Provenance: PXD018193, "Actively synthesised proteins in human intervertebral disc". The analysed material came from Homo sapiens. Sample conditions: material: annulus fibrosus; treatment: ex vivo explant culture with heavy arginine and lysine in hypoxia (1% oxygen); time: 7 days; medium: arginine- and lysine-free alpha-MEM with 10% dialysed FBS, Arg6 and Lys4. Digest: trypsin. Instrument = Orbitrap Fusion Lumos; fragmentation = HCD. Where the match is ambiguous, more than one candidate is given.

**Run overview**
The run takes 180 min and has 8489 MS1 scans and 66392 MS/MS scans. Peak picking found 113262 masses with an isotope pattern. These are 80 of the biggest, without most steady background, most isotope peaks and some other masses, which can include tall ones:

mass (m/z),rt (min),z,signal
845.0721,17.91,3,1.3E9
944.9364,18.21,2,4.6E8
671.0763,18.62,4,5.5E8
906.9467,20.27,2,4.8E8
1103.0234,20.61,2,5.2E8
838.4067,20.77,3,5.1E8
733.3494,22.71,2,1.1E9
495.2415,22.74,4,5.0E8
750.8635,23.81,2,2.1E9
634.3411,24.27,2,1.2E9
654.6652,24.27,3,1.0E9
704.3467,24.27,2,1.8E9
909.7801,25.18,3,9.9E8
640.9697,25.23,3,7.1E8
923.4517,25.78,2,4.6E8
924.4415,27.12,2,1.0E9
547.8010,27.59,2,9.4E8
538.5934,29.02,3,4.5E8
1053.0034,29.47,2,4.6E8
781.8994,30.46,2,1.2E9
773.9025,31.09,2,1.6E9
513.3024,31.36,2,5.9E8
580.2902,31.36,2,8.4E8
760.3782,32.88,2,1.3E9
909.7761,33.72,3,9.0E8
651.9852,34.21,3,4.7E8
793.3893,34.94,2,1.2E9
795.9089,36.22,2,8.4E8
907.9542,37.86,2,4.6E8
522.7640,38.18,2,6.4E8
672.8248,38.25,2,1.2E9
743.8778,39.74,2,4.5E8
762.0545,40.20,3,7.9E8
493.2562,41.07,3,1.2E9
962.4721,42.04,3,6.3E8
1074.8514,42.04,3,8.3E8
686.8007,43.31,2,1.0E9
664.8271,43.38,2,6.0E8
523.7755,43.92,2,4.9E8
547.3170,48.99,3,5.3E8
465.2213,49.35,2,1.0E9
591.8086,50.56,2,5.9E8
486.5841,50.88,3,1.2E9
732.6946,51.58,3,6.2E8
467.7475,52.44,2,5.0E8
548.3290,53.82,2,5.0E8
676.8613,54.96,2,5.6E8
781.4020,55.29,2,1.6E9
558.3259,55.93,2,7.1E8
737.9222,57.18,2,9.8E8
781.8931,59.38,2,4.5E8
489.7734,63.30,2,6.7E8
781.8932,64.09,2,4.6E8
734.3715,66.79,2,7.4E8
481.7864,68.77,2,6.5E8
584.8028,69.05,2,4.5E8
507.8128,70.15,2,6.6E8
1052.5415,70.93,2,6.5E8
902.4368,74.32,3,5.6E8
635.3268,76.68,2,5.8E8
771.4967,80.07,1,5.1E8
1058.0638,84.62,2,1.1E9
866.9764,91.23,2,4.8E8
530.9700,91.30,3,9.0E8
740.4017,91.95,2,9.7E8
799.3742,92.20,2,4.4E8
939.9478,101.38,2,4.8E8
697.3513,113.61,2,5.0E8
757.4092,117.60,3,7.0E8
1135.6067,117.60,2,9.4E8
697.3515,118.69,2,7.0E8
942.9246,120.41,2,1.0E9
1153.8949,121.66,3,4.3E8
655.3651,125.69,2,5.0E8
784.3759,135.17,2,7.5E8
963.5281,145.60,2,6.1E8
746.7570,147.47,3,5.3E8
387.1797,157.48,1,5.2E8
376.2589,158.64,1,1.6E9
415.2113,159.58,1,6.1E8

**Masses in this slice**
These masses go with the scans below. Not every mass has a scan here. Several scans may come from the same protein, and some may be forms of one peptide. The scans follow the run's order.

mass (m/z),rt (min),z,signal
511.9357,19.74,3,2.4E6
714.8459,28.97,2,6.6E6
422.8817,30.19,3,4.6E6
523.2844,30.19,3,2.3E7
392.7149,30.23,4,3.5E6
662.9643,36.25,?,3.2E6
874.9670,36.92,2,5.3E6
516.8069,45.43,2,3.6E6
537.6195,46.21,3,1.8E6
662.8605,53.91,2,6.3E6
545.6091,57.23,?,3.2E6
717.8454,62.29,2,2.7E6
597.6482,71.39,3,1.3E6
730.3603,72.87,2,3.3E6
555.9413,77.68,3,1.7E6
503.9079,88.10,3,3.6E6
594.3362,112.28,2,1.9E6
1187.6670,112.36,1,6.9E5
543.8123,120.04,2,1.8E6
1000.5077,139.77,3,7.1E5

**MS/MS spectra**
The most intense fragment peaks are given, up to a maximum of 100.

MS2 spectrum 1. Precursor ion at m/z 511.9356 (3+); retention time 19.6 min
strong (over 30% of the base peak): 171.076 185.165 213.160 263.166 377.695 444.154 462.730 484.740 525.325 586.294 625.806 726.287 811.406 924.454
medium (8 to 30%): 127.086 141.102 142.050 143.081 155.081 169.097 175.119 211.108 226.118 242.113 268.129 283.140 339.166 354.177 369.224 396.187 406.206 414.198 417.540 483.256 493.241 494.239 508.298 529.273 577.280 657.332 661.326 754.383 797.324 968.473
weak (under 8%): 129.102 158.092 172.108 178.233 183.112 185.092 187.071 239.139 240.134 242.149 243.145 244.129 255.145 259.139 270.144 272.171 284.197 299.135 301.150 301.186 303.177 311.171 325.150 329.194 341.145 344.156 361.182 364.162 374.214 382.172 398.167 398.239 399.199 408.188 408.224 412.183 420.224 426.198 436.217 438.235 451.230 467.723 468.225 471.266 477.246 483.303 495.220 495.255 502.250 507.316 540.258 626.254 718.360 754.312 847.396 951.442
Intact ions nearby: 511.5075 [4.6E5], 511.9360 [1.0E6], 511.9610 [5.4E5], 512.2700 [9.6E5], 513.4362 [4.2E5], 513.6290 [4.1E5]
Marked peaks: 158.092 [y1-17]; 175.119 [y1]; 185.165 [a2]; 213.160 [b2]; 226.118 [int APG]; 255.145 [y2-17]; 263.166 [y4^2]; 272.171 [y2]; 283.140 [int PGQ]; 284.197 [b3]; 354.177 [int APGQ]; 417.540 [y11^3]; 436.217 [y7^2]; 444.154 [int PAC[Carbamidomethyl]D]; 451.230 [int PGQPA]; 484.740 [y8^2]; 507.316 [y4-18]; 508.298 [y4-17]; 525.325 [y4]; 540.258 [y9-17^2]; 577.280 [y10^2]; 625.806 [y11^2]; 661.326 [y12^2]; 951.442 [y8-17]; 968.473 [y8]
Matches:
1. VLAPGQPAC[Carbamidomethyl]DPRPR, 99%

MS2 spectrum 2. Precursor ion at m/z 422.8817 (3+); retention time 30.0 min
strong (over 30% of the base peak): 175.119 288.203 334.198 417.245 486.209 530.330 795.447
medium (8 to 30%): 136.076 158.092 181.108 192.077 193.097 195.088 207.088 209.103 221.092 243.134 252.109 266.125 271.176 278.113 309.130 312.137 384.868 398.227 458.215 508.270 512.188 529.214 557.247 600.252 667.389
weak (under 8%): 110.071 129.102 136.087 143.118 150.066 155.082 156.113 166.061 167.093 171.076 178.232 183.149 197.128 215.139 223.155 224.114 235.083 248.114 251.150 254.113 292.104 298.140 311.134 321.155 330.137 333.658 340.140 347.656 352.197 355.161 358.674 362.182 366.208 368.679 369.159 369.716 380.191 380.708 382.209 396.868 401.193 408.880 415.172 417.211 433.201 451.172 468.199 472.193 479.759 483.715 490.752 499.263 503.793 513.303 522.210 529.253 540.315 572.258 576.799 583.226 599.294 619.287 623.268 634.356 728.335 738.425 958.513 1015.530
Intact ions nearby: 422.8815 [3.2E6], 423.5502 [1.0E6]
Marked peaks: 110.071 [H immonium]; 136.076 [Y immonium]; 158.092 [y1-17]; 167.093 [int HG-28]; 175.119 [y1]; 181.108 [int AH-28]; 193.097 [int GY-28]; 195.088 [int HG]; 209.103 [int AH]; 215.139 [int LE-28]; 221.092 [int GY]; 223.155 [int HL-28]; 224.114 [a2]; 243.134 [int LE]; 251.150 [int HL]; 252.109 [b2]; 266.125 [int GAH]; 271.176 [y2-17]; 278.113 [int GYG]; 288.203 [y2]; 309.130 [b3]; 334.198 [y5^2]; 362.182 [int HLE-18]; 369.159 [b7^2]; 369.716 [y6^2]; 380.191 [int HLE]; 384.868 [y10^3]; 398.227 [y7^2]; 415.172 [int HGYG]; 417.211 [precursor-17^3]; 417.245 [y3]; 472.193 [b4]; 479.759 [y8^2]; 499.263 [y9-18^2]; 508.270 [y9^2]; 513.303 [y4-17]; 529.214 [b5]; 530.330 [y4]; 572.258 [a6]; 576.799 [y10^2]; 600.252 [b6]; 667.389 [y5]; 738.425 [y6]; 795.447 [y7]; 958.513 [y8]; 1015.530 [y9]
Matches:
1. [Carbamyl]-AHGYGAHLELR, 90%

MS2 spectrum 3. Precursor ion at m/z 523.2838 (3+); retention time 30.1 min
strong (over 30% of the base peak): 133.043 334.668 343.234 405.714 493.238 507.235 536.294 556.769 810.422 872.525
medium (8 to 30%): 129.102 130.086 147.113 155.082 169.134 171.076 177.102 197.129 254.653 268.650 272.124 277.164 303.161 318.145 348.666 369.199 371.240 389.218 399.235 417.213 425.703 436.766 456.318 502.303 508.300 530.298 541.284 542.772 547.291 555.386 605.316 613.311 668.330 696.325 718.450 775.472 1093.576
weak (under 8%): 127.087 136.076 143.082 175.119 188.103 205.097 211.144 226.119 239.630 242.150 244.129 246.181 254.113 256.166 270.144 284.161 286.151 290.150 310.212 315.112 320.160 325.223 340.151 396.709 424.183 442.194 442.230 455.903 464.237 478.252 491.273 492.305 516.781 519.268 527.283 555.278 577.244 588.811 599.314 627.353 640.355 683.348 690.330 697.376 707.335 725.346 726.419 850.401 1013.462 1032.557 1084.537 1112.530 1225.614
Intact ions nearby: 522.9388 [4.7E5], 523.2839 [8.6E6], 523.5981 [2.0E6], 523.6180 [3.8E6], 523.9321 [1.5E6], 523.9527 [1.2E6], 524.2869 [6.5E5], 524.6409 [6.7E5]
Marked peaks: 127.087 [int PG-28]; 129.102 [y1-18]; 130.086 [y1-17]; 133.043 [C(cam) immonium]; 136.076 [Y immonium]; 147.113 [y1]; 155.082 [int PG]; 169.134 [int PV-28]; 197.129 [int PV]; 211.144 [int LP]; 246.181 [y2]; 268.650 [b4^2]; 286.151 [b2]; 310.212 [int VLP]; 315.112 [int C[Carbamidomethyl]PG]; 318.145 [int PGY]; 320.160 [int GYV]; 325.223 [y3-18]; 340.151 [b5-17^2]; 343.234 [y3]; 348.666 [b5^2]; 371.240 [a3]; 399.235 [b3]; 417.213 [int PGYV]; 425.703 [b7^2]; 436.766 [y8^2]; 456.318 [y4]; 507.235 [b8^2]; 508.300 [a4]; 516.781 [y9^2]; 519.268 [b4-17]; 530.298 [int PGYVL]; 536.294 [b4]; 555.386 [y5]; 556.769 [b9^2]; 613.311 [b10^2]; 627.353 [int PGYVLP]; 668.330 [a5]; 696.325 [b5]; 718.450 [y6]; 775.472 [y7]; 850.401 [b7]; 872.525 [y8]; 1013.462 [b8]; 1032.557 [y9]; 1084.537 [a9]; 1112.530 [b9]; 1225.614 [b10]
Matches:
1. REIHC[Carbamidomethyl]PGYVLPVK, 99%

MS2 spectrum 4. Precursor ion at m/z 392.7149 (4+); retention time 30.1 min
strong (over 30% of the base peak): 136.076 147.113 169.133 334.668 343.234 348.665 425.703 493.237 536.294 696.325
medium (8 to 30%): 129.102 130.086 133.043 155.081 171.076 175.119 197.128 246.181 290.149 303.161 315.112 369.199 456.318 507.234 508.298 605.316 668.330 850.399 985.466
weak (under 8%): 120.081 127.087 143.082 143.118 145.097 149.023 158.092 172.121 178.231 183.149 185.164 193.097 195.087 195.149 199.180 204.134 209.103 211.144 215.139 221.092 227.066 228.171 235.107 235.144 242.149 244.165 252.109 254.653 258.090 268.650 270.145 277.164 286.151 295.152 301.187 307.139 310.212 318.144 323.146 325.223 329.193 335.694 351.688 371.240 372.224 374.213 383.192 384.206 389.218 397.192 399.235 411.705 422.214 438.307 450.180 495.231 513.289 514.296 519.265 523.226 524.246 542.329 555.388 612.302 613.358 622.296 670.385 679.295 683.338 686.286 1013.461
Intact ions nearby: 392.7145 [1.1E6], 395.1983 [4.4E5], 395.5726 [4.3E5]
The same neutral mass as scan 3, in a different charge state and at about the same time. The peaks in common include that scan's b7^2, b8, b8^2, y1, y2, y3, y4 and y5.
Marked peaks: 127.087 [int PG-28]; 129.102 [y1-18]; 130.086 [y1-17]; 133.043 [C(cam) immonium]; 136.076 [Y immonium]; 147.113 [y1]; 155.081 [int PG]; 169.133 [int PV-28]; 172.121 [y3^2]; 183.149 [int LP-28]; 193.097 [int GY-28]; 197.128 [int PV]; 211.144 [int LP]; 221.092 [int GY]; 228.171 [y2-18]; 246.181 [y2]; 258.090 [int C[Carbamidomethyl]P]; 268.650 [b4^2]; 286.151 [b2]; 310.212 [int VLP]; 315.112 [int C[Carbamidomethyl]PG]; 318.144 [int PGY]; 325.223 [y3-18]; 343.234 [y3]; 348.665 [b5^2]; 371.240 [a3]; 397.192 [b6^2]; 399.235 [b3]; 425.703 [b7^2]; 438.307 [y4-18]; 456.318 [y4]; 507.234 [b8^2]; 508.298 [a4]; 519.265 [b4-17]; 536.294 [b4]; 555.388 [y5]; 668.330 [a5]; 679.295 [b5-17]; 696.325 [b5]; 850.399 [b7]; 985.466 [a8]; 1013.461 [b8]
Matches:
1. REIHC[Carbamidomethyl]PGYVLPVK, 99%

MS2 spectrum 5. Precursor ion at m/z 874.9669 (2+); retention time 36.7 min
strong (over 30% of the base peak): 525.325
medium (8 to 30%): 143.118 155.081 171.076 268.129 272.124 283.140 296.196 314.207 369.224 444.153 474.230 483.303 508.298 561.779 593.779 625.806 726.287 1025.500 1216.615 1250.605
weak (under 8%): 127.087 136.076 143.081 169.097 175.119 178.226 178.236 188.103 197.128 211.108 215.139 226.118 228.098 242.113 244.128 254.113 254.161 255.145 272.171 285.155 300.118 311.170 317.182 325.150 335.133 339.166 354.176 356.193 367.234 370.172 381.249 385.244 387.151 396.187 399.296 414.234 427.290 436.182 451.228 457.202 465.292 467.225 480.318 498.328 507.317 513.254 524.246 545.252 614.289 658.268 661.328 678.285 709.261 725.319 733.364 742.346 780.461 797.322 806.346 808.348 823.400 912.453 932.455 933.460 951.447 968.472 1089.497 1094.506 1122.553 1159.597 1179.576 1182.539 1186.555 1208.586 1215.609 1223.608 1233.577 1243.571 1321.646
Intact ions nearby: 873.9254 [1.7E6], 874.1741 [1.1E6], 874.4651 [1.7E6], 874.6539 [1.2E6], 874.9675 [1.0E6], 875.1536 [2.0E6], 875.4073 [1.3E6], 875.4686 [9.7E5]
Marked peaks: 175.119 [y1]; 197.128 [b2-18]; 215.139 [b2]; 226.118 [int APG]; 254.161 [y2-18]; 255.145 [y2-17]; 272.171 [y2]; 283.140 [int PGQ]; 296.196 [b3-18]; 314.207 [b3]; 354.176 [int APGQ]; 381.249 [int VLAP]; 385.244 [int TVLA]; 399.296 [a4]; 427.290 [b4]; 444.153 [int PAC[Carbamidomethyl]D]; 451.228 [int PGQPA]; 480.318 [b5-18]; 498.328 [b5]; 507.317 [y4-18]; 508.298 [y4-17]; 525.325 [y4]; 625.806 [y11^2]; 661.328 [y12^2]; 780.461 [b8]; 951.447 [y8-17]; 968.472 [y8]; 1223.608 [b12]; 1233.577 [y11-17]; 1250.605 [y11]; 1321.646 [y12]
Matches:
1. LTVLAPGQPAC[Carbamidomethyl]DPRPR via the M+1 peak, 99%

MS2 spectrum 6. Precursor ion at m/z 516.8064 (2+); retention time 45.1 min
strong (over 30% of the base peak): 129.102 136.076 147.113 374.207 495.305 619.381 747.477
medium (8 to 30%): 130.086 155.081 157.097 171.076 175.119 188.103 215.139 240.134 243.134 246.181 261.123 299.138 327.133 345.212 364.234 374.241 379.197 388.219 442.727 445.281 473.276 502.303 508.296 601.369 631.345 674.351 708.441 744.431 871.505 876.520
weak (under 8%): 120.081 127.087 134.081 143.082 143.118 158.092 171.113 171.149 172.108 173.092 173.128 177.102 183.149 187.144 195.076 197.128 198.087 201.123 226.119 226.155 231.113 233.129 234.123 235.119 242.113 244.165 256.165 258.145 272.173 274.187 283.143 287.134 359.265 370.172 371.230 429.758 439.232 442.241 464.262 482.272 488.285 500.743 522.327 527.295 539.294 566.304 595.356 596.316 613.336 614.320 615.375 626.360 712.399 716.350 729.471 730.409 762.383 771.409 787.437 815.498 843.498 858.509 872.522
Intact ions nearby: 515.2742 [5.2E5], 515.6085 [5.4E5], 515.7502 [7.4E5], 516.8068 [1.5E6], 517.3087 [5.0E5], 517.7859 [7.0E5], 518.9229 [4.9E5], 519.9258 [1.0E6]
Marked peaks: 129.102 [a1]; 130.086 [y1-17]; 136.076 [Y immonium]; 147.113 [y1]; 157.097 [b1]; 246.181 [y2]; 258.145 [a2]; 359.265 [y3]; 374.207 [int PYL]; 374.241 [y6^2]; 429.758 [y7-18^2]; 473.276 [int PYLV]; 502.303 [int KPYL]; 508.296 [precursor-17^2]; 522.327 [y4]; 619.381 [y5]; 674.351 [b5]; 747.477 [y6]; 787.437 [b6]; 858.509 [y7-18]; 876.520 [y7]
Matches:
1. [Carbamyl]-LEKPYLVK, 90%

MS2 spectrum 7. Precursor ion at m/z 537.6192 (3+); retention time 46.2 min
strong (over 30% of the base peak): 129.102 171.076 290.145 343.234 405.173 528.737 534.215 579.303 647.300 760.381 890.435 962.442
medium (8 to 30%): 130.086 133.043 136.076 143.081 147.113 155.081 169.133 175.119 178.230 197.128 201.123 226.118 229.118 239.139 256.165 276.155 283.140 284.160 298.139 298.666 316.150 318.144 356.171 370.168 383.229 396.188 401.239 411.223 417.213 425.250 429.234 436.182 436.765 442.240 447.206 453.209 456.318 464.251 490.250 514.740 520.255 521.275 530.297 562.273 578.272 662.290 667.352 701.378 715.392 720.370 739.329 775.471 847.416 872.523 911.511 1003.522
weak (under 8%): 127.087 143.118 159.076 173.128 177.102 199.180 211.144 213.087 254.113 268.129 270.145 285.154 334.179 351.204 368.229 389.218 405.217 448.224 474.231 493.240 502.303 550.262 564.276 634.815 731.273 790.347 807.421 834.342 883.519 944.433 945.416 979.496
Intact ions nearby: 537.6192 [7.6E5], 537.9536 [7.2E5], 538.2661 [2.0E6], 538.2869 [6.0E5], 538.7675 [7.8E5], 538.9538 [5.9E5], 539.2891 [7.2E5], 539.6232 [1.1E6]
Compared with scan 4, the neutral mass is about 43.01 Da heavier. Recurring here: that scan's y1, y3 and y4. Moved by the same mass, divided by the ion's charge: scan 4's b3 to 442.240, b4 to 579.303, b5 to 739.329, b5^2 to 370.168, b7^2 to 447.206.
Marked peaks: 129.102 [y1-18]; 130.086 [y1-17]; 133.043 [C(cam) immonium]; 136.076 [Y immonium]; 147.113 [y1]; 318.144 [int PGY]; 343.234 [y3]; 370.168 [b5^2]; 417.213 [int PGYV]; 436.765 [y8^2]; 442.240 [b3]; 447.206 [b7^2]; 456.318 [y4]; 528.737 [b8^2]; 530.297 [int PGYVL]; 562.273 [b4-17]; 578.272 [b9^2]; 579.303 [b4]; 634.815 [b10^2]; 739.329 [b5]; 775.471 [y7]; 872.523 [y8]
Matches:
1. [Carbamyl]-REIHC[Carbamidomethyl]PGYVLPVK, 75%

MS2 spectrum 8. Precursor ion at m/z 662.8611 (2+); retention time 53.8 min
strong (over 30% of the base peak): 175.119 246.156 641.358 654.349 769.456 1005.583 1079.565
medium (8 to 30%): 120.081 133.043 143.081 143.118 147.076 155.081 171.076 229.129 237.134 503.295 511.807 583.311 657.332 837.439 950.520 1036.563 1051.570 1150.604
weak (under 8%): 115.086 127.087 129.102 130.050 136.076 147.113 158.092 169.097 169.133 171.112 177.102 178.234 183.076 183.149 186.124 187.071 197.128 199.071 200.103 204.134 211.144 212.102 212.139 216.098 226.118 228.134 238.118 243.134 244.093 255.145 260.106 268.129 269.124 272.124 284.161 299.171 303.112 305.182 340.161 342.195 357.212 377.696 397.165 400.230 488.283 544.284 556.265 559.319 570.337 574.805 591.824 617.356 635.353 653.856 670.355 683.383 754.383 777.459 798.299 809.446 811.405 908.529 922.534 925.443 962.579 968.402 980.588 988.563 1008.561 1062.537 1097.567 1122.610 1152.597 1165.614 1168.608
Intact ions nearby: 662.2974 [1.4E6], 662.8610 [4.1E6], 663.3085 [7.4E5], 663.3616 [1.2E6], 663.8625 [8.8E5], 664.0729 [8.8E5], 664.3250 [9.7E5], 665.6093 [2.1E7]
Marked peaks: 115.086 [a1]; 133.043 [C(cam) immonium]; 143.081 [b1]; 158.092 [y1-17]; 175.119 [y1]; 183.149 [int PL-28]; 211.144 [int PL]; 229.129 [y2-17]; 243.134 [int LE]; 246.156 [y2]; 303.112 [b2]; 488.283 [y4]; 503.295 [y9-17^2]; 511.807 [y9^2]; 556.265 [b4]; 559.319 [y5]; 583.311 [y10-17^2]; 591.824 [y10^2]; 653.856 [precursor-18^2]; 654.349 [precursor-17^2]; 769.456 [y7]; 809.446 [a7]; 837.439 [b7]; 908.529 [y8-17]; 922.534 [a8]; 950.520 [b8]; 1005.583 [y9-17]; 1051.570 [a9]; 1062.537 [b9-17]; 1079.565 [b9]; 1122.610 [a10]; 1150.604 [b10]; 1165.614 [y10-17]
Matches:
1. [Carbamyl]-VC[Carbamidomethyl]PRPLALEAR, 85%

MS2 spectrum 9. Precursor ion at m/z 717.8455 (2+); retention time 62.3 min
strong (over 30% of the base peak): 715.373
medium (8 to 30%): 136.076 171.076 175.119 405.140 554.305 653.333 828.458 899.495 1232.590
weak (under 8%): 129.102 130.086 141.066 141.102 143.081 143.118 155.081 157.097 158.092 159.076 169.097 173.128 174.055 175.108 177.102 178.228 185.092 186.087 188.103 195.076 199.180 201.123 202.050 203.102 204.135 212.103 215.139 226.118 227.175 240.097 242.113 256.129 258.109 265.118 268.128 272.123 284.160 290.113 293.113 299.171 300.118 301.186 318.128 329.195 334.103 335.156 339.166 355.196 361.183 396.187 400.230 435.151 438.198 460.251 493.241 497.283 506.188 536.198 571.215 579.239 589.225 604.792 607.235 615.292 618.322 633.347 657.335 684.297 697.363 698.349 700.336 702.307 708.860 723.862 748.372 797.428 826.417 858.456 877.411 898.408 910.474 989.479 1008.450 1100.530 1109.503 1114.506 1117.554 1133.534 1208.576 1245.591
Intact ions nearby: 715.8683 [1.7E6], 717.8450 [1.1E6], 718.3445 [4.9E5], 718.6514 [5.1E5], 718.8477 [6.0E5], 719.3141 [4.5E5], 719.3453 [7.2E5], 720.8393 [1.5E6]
Marked peaks: 129.102 [int VG-28]; 141.066 [int SA-18]; 157.097 [int VG]; 158.092 [y1-17]; 159.076 [int SA]; 175.108 [a2]; 175.119 [y1]; 185.092 [b2-18]; 203.102 [b2]; 256.129 [int PSA]; 290.113 [int W[Dioxidation]A]; 300.118 [b3-18]; 318.128 [b3]; 334.103 [int DW[Dioxidation]]; 355.196 [int PSAV]; 361.183 [y3]; 405.140 [int DW[Dioxidation]A]; 435.151 [int TDW[Dioxidation]]; 460.251 [y4]; 506.188 [int TDW[Dioxidation]A]; 536.198 [b4]; 579.239 [a5]; 589.225 [b5-18]; 607.235 [b5]; 618.322 [y6]; 697.363 [y7-18]; 698.349 [y7-17]; 702.307 [b6-18]; 715.373 [y7]; 828.458 [y8]; 899.495 [y9]; 1100.530 [y10-17]; 1117.554 [y10]; 1232.590 [y11]
Matches:
1. TTDW[Dioxidation]ALPSAVGER, 90%

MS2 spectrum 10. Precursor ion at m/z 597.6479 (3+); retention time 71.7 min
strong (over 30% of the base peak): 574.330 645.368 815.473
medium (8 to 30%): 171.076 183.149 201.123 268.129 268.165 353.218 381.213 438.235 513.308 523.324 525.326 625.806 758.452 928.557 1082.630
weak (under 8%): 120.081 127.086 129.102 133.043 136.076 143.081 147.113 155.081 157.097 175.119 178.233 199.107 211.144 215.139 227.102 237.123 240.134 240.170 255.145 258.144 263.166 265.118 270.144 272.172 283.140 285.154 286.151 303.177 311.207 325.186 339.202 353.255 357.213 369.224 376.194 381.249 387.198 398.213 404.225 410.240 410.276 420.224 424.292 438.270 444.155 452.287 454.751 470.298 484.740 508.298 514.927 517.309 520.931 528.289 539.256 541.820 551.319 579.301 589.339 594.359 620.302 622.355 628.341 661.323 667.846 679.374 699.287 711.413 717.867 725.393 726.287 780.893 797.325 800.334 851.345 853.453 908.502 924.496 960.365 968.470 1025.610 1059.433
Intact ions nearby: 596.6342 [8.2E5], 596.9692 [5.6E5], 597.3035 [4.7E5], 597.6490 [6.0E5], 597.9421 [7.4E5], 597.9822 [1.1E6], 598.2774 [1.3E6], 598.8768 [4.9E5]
Marked peaks: 129.102 [a1]; 133.043 [C(cam) immonium]; 157.097 [b1]; 175.119 [y1]; 240.134 [b2-18]; 255.145 [y2-17]; 258.144 [b2]; 263.166 [y4^2]; 272.172 [y2]; 339.202 [b3-18]; 357.213 [b3]; 452.287 [b4-18]; 470.298 [b4]; 484.740 [y8^2]; 508.298 [y4-17]; 523.324 [b5-18]; 525.326 [y4]; 625.806 [y11^2]; 661.323 [y12^2]; 717.867 [y13^2]; 968.470 [y8]
Matches:
1. [Carbamyl]-LTVLAPGQPAC[Carbamidomethyl]DPRPR, 35%

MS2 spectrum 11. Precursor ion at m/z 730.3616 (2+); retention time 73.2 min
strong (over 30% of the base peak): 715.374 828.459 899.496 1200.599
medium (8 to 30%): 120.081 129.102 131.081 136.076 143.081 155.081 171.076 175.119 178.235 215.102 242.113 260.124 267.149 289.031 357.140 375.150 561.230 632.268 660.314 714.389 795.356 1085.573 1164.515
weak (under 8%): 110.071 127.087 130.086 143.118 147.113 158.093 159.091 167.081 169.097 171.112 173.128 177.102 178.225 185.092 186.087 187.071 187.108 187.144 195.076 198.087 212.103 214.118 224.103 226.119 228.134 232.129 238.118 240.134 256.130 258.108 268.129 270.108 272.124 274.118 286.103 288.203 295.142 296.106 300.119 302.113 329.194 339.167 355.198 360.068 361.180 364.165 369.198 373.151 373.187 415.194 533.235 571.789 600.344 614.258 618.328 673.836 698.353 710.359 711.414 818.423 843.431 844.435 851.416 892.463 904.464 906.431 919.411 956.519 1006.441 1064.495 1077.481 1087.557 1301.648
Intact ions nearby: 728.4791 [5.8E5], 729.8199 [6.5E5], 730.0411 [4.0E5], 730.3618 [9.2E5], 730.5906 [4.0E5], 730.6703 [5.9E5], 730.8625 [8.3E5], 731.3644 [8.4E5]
Relative to scan 9, the neutral mass is about 25.03 Da heavier. The peaks in common include that scan's y1, y3, y7, y8 and y9. Moved by the same mass: scan 9's b4 to 561.230, b5 to 632.268.
Marked peaks: 131.081 [a1]; 143.118 [int AV-28]; 158.093 [y1-17]; 159.091 [W immonium]; 167.081 [int PS-18]; 171.112 [int AV]; 175.119 [y1]; 185.092 [int PS]; 187.071 [int GE]; 228.134 [int AVG]; 232.129 [a2]; 238.118 [int PSA-18]; 242.113 [b2-18]; 256.130 [int PSA]; 260.124 [b2]; 274.118 [int DW-28]; 302.113 [int DW]; 355.198 [int PSAV]; 357.140 [b3-18]; 361.180 [y3]; 373.151 [int DWA]; 375.150 [b3]; 533.235 [a4]; 561.230 [b4]; 614.258 [b5-18]; 632.268 [b5]; 698.353 [y7-17]; 715.374 [y7]; 828.459 [y8]; 899.496 [y9]; 1085.573 [y10]; 1200.599 [y11]; 1301.648 [y12]
Matches:
1. [Carbamidomethyl]-TTDWALPSAVGER, 90%

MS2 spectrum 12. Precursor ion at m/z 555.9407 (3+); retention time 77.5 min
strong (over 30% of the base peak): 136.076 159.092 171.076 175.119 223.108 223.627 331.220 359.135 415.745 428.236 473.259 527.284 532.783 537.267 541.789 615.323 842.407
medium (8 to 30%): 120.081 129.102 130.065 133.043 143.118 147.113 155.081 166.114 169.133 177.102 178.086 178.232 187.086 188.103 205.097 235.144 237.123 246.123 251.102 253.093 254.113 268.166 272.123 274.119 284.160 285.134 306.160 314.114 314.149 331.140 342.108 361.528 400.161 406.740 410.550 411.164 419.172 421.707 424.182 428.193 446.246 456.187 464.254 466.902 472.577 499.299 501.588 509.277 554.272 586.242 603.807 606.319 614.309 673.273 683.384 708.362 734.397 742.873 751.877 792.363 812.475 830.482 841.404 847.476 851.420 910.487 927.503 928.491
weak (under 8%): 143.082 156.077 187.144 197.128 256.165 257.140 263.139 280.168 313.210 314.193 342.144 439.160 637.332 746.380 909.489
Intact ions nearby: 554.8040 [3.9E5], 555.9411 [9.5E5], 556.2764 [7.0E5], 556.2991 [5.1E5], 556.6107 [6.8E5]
Marked peaks: 120.081 [F immonium]; 136.076 [Y immonium]; 159.092 [W immonium]; 166.114 [y2^2]; 175.119 [y1]; 223.108 [a2]; 223.627 [y3^2]; 246.123 [int SW-28]; 251.102 [b2]; 253.093 [int HN[Deamidated]]; 257.140 [int FH-28]; 274.119 [int SW]; 280.168 [y4^2]; 285.134 [int FH]; 313.210 [y2-18]; 314.193 [y2-17]; 331.220 [y2]; 400.161 [int FHN[Deamidated]]; 406.740 [y7-18^2]; 410.550 [y10^3]; 411.164 [int HN[Deamidated]GT]; 415.745 [y7^2]; 419.172 [b3-18]; 428.236 [y3-18]; 446.246 [y3]; 464.254 [y8-18^2]; 472.577 [y11^3]; 473.259 [y8^2]; 501.588 [y12^3]; 532.783 [y9-18^2]; 541.789 [y9^2]; 586.242 [int WFHN[Deamidated]]; 606.319 [y10-18^2]; 615.323 [y10^2]; 708.362 [y11^2]; 742.873 [y12-18^2]; 751.877 [y12^2]; 812.475 [y7-18]; 830.482 [y7]; 927.503 [y8-18]; 928.491 [y8-17]
Matches:
1. YSWFHN[Deamidated]GTLLDRR, 99%

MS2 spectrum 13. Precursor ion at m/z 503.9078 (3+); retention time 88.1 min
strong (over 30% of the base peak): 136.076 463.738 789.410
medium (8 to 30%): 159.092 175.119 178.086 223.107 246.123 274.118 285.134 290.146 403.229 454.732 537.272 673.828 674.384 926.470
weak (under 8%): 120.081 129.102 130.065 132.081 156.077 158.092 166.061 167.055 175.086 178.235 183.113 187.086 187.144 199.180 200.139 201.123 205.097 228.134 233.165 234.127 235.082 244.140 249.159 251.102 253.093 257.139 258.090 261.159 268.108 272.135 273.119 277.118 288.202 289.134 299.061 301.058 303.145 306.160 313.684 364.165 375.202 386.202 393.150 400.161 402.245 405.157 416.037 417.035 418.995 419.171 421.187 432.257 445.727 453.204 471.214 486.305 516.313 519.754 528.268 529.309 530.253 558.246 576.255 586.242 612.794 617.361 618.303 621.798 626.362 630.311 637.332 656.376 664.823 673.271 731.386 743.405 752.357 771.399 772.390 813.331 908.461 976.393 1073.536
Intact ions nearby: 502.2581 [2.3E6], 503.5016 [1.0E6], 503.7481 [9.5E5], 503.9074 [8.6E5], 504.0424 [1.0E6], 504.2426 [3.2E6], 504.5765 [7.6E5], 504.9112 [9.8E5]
Compared with scan 12, this peptide measures about 156.10 Da lighter. Shared peaks include scan 12's b2 and y1. Moved by the same mass, divided by the ion's charge: that scan's y3 to 290.146 (y2 here), y7 to 674.384 (y6 here), y9^2 to 463.738 (y8^2 here), y10^2 to 537.272 (y9^2 here), y11^2 to 630.311 (y10^2 here).
Marked peaks: 120.081 [F immonium]; 136.076 [Y immonium]; 158.092 [y1-17]; 159.092 [W immonium]; 175.119 [y1]; 223.107 [a2]; 246.123 [int SW-28]; 251.102 [b2]; 253.093 [int HN[Deamidated]]; 257.139 [int FH-28]; 272.135 [y2-18]; 273.119 [y2-17]; 274.118 [int SW]; 285.134 [int FH]; 290.146 [y2]; 386.202 [y3-17]; 400.161 [int FHN[Deamidated]]; 403.229 [y3]; 419.171 [b3-18]; 421.187 [int SWF]; 454.732 [y8-18^2]; 463.738 [y8^2]; 471.214 [int WFH]; 516.313 [y4]; 528.268 [y9-18^2]; 537.272 [y9^2]; 558.246 [int SWFH]; 586.242 [int WFHN[Deamidated]]; 617.361 [y5]; 621.798 [y10-17^2]; 630.311 [y10^2]; 656.376 [y6-18]; 664.823 [y11-18^2]; 673.828 [y11^2]; 674.384 [y6]; 771.399 [y7-18]; 772.390 [y7-17]; 789.410 [y7]; 908.461 [y8-18]; 926.470 [y8]; 976.393 [b8-18]; 1073.536 [y9]
Matches:
1. YSWFHN[Deamidated]GTLLDR, 99%

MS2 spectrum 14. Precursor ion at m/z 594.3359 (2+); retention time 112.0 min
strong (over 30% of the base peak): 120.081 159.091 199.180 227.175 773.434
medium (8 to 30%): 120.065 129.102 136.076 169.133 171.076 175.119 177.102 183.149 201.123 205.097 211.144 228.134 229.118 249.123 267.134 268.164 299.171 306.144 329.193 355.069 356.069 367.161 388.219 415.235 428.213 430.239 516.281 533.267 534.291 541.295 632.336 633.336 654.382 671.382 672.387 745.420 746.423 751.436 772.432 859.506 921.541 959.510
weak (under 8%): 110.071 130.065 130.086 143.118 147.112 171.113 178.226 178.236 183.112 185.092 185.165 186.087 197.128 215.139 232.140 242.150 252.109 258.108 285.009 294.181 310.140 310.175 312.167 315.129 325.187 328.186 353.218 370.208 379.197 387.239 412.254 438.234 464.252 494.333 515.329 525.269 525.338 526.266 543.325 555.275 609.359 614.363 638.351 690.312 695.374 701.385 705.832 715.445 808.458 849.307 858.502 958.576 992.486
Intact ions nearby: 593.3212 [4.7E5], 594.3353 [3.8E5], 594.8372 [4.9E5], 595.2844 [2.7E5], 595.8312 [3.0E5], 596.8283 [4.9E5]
Marked peaks: 120.065 [y1]; 120.081 [F immonium]; 199.180 [a2]; 227.175 [b2]; 249.123 [y2-18]; 267.134 [y2]; 268.164 [int PIG]; 299.171 [int LGQ]; 306.144 [y3-18]; 315.129 [int GQE]; 412.254 [int LLGQ]; 415.235 [int PIGF]; 428.213 [int LGQE]; 516.281 [y5-18]; 525.338 [b5]; 534.291 [y5]; 654.382 [b6]; 751.436 [b7]; 921.541 [b9]
Matches:
1. ILLGQEPIGFT, 99%

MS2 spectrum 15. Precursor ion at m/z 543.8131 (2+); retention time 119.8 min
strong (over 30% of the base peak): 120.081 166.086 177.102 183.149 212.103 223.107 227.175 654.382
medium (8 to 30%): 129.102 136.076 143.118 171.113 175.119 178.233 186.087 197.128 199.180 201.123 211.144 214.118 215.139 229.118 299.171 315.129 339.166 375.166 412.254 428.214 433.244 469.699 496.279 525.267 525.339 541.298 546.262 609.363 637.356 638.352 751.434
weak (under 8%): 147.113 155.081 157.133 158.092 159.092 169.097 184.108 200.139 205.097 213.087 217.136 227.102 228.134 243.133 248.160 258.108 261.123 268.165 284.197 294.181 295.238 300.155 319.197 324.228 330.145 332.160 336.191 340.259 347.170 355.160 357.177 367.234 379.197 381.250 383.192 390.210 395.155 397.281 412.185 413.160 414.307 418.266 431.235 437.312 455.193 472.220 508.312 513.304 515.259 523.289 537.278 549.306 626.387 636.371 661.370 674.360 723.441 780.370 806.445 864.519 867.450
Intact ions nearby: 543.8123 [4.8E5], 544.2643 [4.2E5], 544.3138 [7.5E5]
Relative to scan 14, this peptide measures about 101.05 Da lighter. Recurring here: that scan's b2, b5, b6 and b7. Moved by the same mass: scan 14's y2 to 166.086 (y1 here), y5 to 433.244 (y4 here).
Marked peaks: 120.081 [F immonium]; 166.086 [y1]; 199.180 [a2]; 205.097 [y2-18]; 223.107 [y2]; 227.175 [b2]; 268.165 [int PIG]; 284.197 [int LLG]; 299.171 [int LGQ]; 315.129 [int GQE]; 336.191 [y3]; 340.259 [b3]; 355.160 [int QEP]; 397.281 [b4]; 412.185 [int GQEP]; 412.254 [int LLGQ]; 428.214 [int LGQE]; 433.244 [y4]; 508.312 [b5-17]; 525.339 [b5]; 626.387 [a6]; 636.371 [b6-18]; 637.356 [b6-17]; 654.382 [b6]; 723.441 [a7]; 751.434 [b7]; 864.519 [b8]
Matches:
1. ILLGQEPIGF, 99%

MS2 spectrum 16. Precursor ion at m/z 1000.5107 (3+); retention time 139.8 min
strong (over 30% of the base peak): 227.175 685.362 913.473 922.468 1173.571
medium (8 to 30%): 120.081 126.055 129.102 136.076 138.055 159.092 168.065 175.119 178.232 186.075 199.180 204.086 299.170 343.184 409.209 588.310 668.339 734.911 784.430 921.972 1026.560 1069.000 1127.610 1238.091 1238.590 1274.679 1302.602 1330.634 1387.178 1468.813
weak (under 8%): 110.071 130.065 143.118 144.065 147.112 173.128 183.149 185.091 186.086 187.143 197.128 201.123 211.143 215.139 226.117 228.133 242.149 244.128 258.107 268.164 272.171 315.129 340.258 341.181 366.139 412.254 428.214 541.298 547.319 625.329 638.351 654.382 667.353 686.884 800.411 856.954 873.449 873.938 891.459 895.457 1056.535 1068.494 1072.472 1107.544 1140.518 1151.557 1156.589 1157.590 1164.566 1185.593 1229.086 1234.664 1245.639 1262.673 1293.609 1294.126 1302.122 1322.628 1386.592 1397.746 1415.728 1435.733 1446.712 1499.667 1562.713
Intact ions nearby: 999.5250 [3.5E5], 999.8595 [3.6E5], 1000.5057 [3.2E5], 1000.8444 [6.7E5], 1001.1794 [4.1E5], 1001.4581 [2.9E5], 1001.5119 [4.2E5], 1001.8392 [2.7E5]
Marked peaks: -
Matches: no confident match

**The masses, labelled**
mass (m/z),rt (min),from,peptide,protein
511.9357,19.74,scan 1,VLAPGQPAC[Carbamidomethyl]DPRPR,CILP2
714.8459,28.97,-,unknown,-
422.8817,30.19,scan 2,[Carbamyl]-AHGYGAHLELR,CILP2
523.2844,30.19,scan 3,REIHC[Carbamidomethyl]PGYVLPVK,CILP2
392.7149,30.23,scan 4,REIHC[Carbamidomethyl]PGYVLPVK,CILP2
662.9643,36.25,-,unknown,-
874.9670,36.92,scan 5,LTVLAPGQPAC[Carbamidomethyl]DPRPR via the M+1 peak,CILP2
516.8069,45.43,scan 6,[Carbamyl]-LEKPYLVK,CILP2
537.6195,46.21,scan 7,[Carbamyl]-REIHC[Carbamidomethyl]PGYVLPVK (uncertain),"CILP2, if the peptide is right"
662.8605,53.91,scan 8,[Carbamyl]-VC[Carbamidomethyl]PRPLALEAR,CILP2
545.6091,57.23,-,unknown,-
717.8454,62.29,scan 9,TTDW[Dioxidation]ALPSAVGER,CILP2
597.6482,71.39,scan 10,[Carbamyl]-LTVLAPGQPAC[Carbamidomethyl]DPRPR (only a guess),"CILP2, if the peptide is right"
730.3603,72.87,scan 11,[Carbamidomethyl]-TTDWALPSAVGER,CILP2
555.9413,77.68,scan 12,YSWFHN[Deamidated]GTLLDRR,CILP2
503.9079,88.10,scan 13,YSWFHN[Deamidated]GTLLDR,CILP2
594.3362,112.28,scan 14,ILLGQEPIGFT,CILP2
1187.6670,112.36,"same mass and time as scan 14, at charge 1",ILLGQEPIGFT,CILP2
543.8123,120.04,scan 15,ILLGQEPIGF,CILP2
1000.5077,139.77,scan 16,unknown,-

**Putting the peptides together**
- Scans 1, 2, 3, 4, 5, 6, 8, 9, 11, 12, 13, 14 and 15: 11 peptides of Cartilage intermediate layer protein 2 (CILP2, Q8IUL8). These scans cover residues 89-112, 289-296, 324-347, 375-390, 446-458 and 493-503 of its 1156 residues. Scans 7 and 10 may belong here too.